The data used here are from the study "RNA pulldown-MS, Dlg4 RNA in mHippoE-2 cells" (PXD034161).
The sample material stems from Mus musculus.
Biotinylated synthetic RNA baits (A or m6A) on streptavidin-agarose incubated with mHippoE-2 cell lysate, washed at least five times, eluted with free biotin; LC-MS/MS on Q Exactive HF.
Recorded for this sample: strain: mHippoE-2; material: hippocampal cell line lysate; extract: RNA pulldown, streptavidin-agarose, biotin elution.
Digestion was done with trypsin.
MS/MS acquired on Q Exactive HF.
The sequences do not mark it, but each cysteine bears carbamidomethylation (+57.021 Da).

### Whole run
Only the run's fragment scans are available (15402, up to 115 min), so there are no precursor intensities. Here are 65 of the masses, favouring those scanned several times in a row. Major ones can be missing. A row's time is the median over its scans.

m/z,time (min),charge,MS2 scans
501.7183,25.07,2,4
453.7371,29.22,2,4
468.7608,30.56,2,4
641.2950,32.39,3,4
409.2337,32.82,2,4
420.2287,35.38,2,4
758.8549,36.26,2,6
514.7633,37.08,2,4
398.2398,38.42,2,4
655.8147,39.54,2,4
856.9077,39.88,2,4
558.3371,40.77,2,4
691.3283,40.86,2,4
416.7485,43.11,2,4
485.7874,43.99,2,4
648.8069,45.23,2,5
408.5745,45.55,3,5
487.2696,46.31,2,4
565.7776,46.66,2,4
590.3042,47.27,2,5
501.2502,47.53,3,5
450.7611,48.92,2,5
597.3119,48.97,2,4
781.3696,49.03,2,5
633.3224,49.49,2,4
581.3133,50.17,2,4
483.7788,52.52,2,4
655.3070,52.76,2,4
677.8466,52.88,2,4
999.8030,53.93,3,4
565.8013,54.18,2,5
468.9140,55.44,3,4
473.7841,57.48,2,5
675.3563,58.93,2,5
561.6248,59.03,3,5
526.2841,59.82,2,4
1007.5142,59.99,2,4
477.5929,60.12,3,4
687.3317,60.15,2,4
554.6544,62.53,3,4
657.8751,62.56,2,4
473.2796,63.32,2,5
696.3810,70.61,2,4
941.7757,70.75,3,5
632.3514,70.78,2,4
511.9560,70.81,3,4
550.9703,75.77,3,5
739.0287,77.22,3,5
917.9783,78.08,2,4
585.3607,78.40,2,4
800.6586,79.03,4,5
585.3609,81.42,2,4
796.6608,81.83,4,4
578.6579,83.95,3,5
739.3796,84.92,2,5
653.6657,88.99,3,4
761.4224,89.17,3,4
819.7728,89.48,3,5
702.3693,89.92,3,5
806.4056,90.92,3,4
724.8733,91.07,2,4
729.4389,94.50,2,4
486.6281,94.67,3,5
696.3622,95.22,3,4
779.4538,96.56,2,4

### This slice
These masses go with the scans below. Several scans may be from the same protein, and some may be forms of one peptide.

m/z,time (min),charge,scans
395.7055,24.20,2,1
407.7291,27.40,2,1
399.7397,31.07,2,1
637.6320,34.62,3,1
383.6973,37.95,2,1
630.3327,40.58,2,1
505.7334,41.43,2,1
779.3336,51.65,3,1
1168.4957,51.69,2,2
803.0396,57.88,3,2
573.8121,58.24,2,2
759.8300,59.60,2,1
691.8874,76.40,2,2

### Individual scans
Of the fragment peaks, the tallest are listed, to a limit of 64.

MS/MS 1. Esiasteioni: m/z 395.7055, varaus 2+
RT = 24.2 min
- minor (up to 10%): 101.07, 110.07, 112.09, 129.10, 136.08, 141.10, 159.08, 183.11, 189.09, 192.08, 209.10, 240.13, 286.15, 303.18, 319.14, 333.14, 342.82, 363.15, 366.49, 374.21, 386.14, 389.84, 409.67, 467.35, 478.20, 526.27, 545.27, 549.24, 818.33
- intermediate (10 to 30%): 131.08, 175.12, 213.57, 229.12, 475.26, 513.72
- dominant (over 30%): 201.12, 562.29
Identified fragments: 101.07 (imm Q), 112.09 (imm R-17), 175.12 (y1), 189.09 (internal ST), 201.12 (a2), 229.12 (b2), 286.15 (y2-17), 303.18 (y2), 374.21 (y3), 475.26 (y4), 545.27 (y5-17), 562.29 (y5)
Assignment: DLSTAQR, high, 99%

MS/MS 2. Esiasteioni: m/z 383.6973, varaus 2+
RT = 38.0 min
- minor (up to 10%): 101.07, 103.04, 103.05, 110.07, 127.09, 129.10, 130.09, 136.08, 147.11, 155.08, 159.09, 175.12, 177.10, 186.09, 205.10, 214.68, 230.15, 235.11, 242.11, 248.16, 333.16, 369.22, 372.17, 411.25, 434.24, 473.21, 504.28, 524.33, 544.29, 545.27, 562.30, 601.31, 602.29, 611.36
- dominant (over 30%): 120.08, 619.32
Identified fragments: -
Assignment: unidentified

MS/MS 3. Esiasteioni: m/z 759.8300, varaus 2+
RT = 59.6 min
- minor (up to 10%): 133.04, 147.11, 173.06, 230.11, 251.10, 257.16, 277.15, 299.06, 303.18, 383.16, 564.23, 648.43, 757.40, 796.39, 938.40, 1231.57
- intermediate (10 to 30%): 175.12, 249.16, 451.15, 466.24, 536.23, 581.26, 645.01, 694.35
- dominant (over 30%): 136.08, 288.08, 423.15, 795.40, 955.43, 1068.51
Identified fragments: 133.04 (imm C(cam)), 136.08 (imm Y), 173.06 (b2), 175.12 (y1), 249.16 (internal YL-28), 277.15 (internal YL), 288.08 (b3), 303.18 (y2), 423.15 (a4), 451.15 (b4), 466.24 (y3), 536.23 (a5), 564.23 (b5), 581.26 (y4), 694.35 (y5), 795.40 (y6), 938.40 (b8), 955.43 (y7), 1068.51 (y8), 1231.57 (y9)
Assignment: N[+0.9840]GDYLCTLDYQR, high, 98%

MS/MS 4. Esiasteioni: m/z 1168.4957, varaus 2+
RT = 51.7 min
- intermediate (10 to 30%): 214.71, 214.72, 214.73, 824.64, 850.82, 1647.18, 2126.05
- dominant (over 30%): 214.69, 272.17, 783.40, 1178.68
Identified fragments: 272.17 (y2), 783.40 (y7)
Assignment: GSVSDCSDGTSELEEPLGEDPR, low, 60%

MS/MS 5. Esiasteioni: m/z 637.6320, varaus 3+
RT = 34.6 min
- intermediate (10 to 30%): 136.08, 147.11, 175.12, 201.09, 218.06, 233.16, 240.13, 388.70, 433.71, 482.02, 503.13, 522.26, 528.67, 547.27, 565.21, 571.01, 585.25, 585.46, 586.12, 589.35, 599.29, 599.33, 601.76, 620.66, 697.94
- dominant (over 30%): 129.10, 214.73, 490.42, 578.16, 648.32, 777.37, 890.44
Identified fragments: 129.10 (b2^2), 147.11 (y1), 547.27 (y5), 648.32 (y6), 777.37 (y7), 890.44 (y8)
Assignment: KKM[+15.9949]EDGVGCLETAEEAK, fairly high, 90%

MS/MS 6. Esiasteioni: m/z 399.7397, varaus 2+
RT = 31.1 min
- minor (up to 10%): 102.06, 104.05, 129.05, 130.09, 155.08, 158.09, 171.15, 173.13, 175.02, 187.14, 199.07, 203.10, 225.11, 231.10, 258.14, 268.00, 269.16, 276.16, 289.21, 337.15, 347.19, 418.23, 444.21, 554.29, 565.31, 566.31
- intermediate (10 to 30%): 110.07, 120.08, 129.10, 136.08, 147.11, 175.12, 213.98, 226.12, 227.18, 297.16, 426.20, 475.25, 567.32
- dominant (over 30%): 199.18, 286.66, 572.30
Identified fragments: 102.06 (imm E), 129.10 (y1-18), 130.09 (y1-17), 147.11 (y1), 155.08 (internal PG), 199.18 (a2), 226.12 (internal PGA), 227.18 (b2), 258.14 (y2-18), 276.16 (y2), 286.66 (y6^2), 297.16 (internal PGAA), 347.19 (y3), 418.23 (y4), 426.20 (internal PGAAE), 475.25 (y5), 554.29 (y6-18), 572.30 (y6)
Assignment: IIPGAAEK, high, 99%

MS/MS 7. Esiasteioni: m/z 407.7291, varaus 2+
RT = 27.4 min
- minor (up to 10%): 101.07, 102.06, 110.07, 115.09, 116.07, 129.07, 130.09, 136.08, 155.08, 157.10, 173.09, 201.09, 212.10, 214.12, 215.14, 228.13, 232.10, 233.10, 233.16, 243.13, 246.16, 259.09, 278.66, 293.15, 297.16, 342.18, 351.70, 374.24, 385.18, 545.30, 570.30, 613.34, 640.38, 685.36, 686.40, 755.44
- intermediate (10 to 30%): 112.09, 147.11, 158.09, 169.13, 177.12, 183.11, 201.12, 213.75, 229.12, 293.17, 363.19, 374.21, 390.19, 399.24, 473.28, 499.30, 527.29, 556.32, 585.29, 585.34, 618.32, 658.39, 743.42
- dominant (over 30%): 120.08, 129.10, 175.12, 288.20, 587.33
Identified fragments: 101.07 (a2), 112.09 (imm R-17), 129.07 (b2), 158.09 (y1-17), 175.12 (y1), 228.13 (b3), 246.16 (y2), 342.18 (b4), 374.21 (y3), 473.28 (y4), 570.30 (y5-17), 587.33 (y5), 686.40 (y6), 743.42 (y7)
Assignment: AGVNVQAR, high, 99%

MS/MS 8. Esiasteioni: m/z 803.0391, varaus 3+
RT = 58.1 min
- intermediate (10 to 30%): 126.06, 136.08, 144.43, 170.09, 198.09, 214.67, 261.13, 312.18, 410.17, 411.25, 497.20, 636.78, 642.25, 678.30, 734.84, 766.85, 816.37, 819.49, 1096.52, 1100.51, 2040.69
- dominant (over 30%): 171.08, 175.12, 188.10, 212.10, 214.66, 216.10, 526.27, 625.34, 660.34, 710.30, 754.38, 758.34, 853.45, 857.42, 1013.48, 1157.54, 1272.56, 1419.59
Identified fragments: -
Assignment: unassigned

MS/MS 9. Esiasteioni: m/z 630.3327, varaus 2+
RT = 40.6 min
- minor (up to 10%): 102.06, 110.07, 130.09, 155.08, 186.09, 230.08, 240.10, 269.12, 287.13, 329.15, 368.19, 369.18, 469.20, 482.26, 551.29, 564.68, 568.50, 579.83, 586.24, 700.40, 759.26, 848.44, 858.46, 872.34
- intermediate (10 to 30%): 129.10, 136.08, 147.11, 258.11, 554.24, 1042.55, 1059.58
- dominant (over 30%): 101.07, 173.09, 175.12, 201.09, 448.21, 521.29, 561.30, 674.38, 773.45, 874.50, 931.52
Identified fragments: 101.07 (imm Q), 102.06 (imm E), 173.09 (a2), 175.12 (y1), 186.09 (internal QG), 201.09 (b2), 240.10 (internal EQ-18), 258.11 (internal EQ), 287.13 (y2-17), 329.15 (b3), 448.21 (y4), 469.20 (b5-18), 521.29 (y10-18^2), 561.30 (y5), 674.38 (y6), 773.45 (y7), 874.50 (y8), 931.52 (y9), 1042.55 (y10-17), 1059.58 (y10)
Assignment: AEQGTVLIGSER, high, 99%

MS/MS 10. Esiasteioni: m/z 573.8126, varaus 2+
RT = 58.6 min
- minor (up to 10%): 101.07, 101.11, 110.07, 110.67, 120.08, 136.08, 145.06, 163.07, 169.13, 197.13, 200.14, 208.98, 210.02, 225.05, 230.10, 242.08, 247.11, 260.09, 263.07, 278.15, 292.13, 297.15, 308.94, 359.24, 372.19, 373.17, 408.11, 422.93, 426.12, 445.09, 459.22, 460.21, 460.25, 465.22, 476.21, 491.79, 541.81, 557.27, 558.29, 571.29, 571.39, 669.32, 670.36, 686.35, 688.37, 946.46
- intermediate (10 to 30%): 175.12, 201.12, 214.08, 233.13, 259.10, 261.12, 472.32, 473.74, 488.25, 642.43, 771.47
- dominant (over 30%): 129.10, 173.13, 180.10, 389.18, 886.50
Identified fragments: 175.12 (y1), 197.13 (b2-64), 233.13 (a2), 261.12 (b2), 359.24 (y3), 472.32 (y4), 541.81 (prec-64^2), 571.39 (y5), 642.43 (y6), 771.47 (y7), 886.50 (y8)
Assignment: LM[+15.9949]DEAVLALR, high, 99%

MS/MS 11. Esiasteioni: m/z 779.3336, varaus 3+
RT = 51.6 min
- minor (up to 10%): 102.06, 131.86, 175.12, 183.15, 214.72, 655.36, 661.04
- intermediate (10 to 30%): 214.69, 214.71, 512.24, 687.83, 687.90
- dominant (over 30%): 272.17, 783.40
Identified fragments: 102.06 (imm E), 175.12 (y1), 272.17 (y2), 512.24 (y9-18^2), 783.40 (y7)
Assignment: GSVSDCSDGTSELEEPLGEDPR, low, 60%

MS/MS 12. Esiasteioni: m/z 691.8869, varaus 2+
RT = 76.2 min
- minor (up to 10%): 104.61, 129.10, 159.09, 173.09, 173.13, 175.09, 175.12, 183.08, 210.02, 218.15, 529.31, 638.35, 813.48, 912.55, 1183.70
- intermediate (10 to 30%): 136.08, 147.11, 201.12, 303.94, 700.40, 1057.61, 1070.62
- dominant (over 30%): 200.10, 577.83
Identified fragments: -
Assignment: unidentified

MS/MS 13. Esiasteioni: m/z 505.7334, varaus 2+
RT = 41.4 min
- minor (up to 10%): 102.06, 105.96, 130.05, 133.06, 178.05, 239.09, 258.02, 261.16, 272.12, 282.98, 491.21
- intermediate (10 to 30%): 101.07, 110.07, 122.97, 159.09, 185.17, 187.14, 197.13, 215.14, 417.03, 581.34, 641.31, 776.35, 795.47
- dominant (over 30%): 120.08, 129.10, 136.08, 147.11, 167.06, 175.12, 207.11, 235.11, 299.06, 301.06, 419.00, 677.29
Identified fragments: -
Assignment: unassigned

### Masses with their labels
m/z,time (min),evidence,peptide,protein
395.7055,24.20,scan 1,DLSTAQR,RIKEN cDNA 2900026A02 gene (A0A1B0GR85)
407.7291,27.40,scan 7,AGVNVQAR,RIKEN cDNA 2900026A02 gene (A0A1B0GR85)
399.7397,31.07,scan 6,IIPGAAEK,Septin2
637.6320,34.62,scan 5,KKM[+15.9949]EDGVGCLETAEEAK,Myh9
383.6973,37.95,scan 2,not assigned,-
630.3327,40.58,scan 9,AEQGTVLIGSER,Elp1
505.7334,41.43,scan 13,not assigned,-
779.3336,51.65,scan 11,GSVSDCSDGTSELEEPLGEDPR (uncertain),"Erf, if the peptide is right"
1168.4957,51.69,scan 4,GSVSDCSDGTSELEEPLGEDPR (uncertain),"Erf, if the peptide is right"
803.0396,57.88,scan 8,not assigned,-
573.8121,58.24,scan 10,LM[+15.9949]DEAVLALR,Gcn1
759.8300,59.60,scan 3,N[+0.9840]GDYLCTLDYQR,Ablim1
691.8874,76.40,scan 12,not assigned,-

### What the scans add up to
- Scans 1 and 7: 2 peptides of RIKEN cDNA 2900026A02 gene (2900026A02Rik, A0A1B0GR85). These scans cover residues 475-482 and 843-849 of its 1767 residues.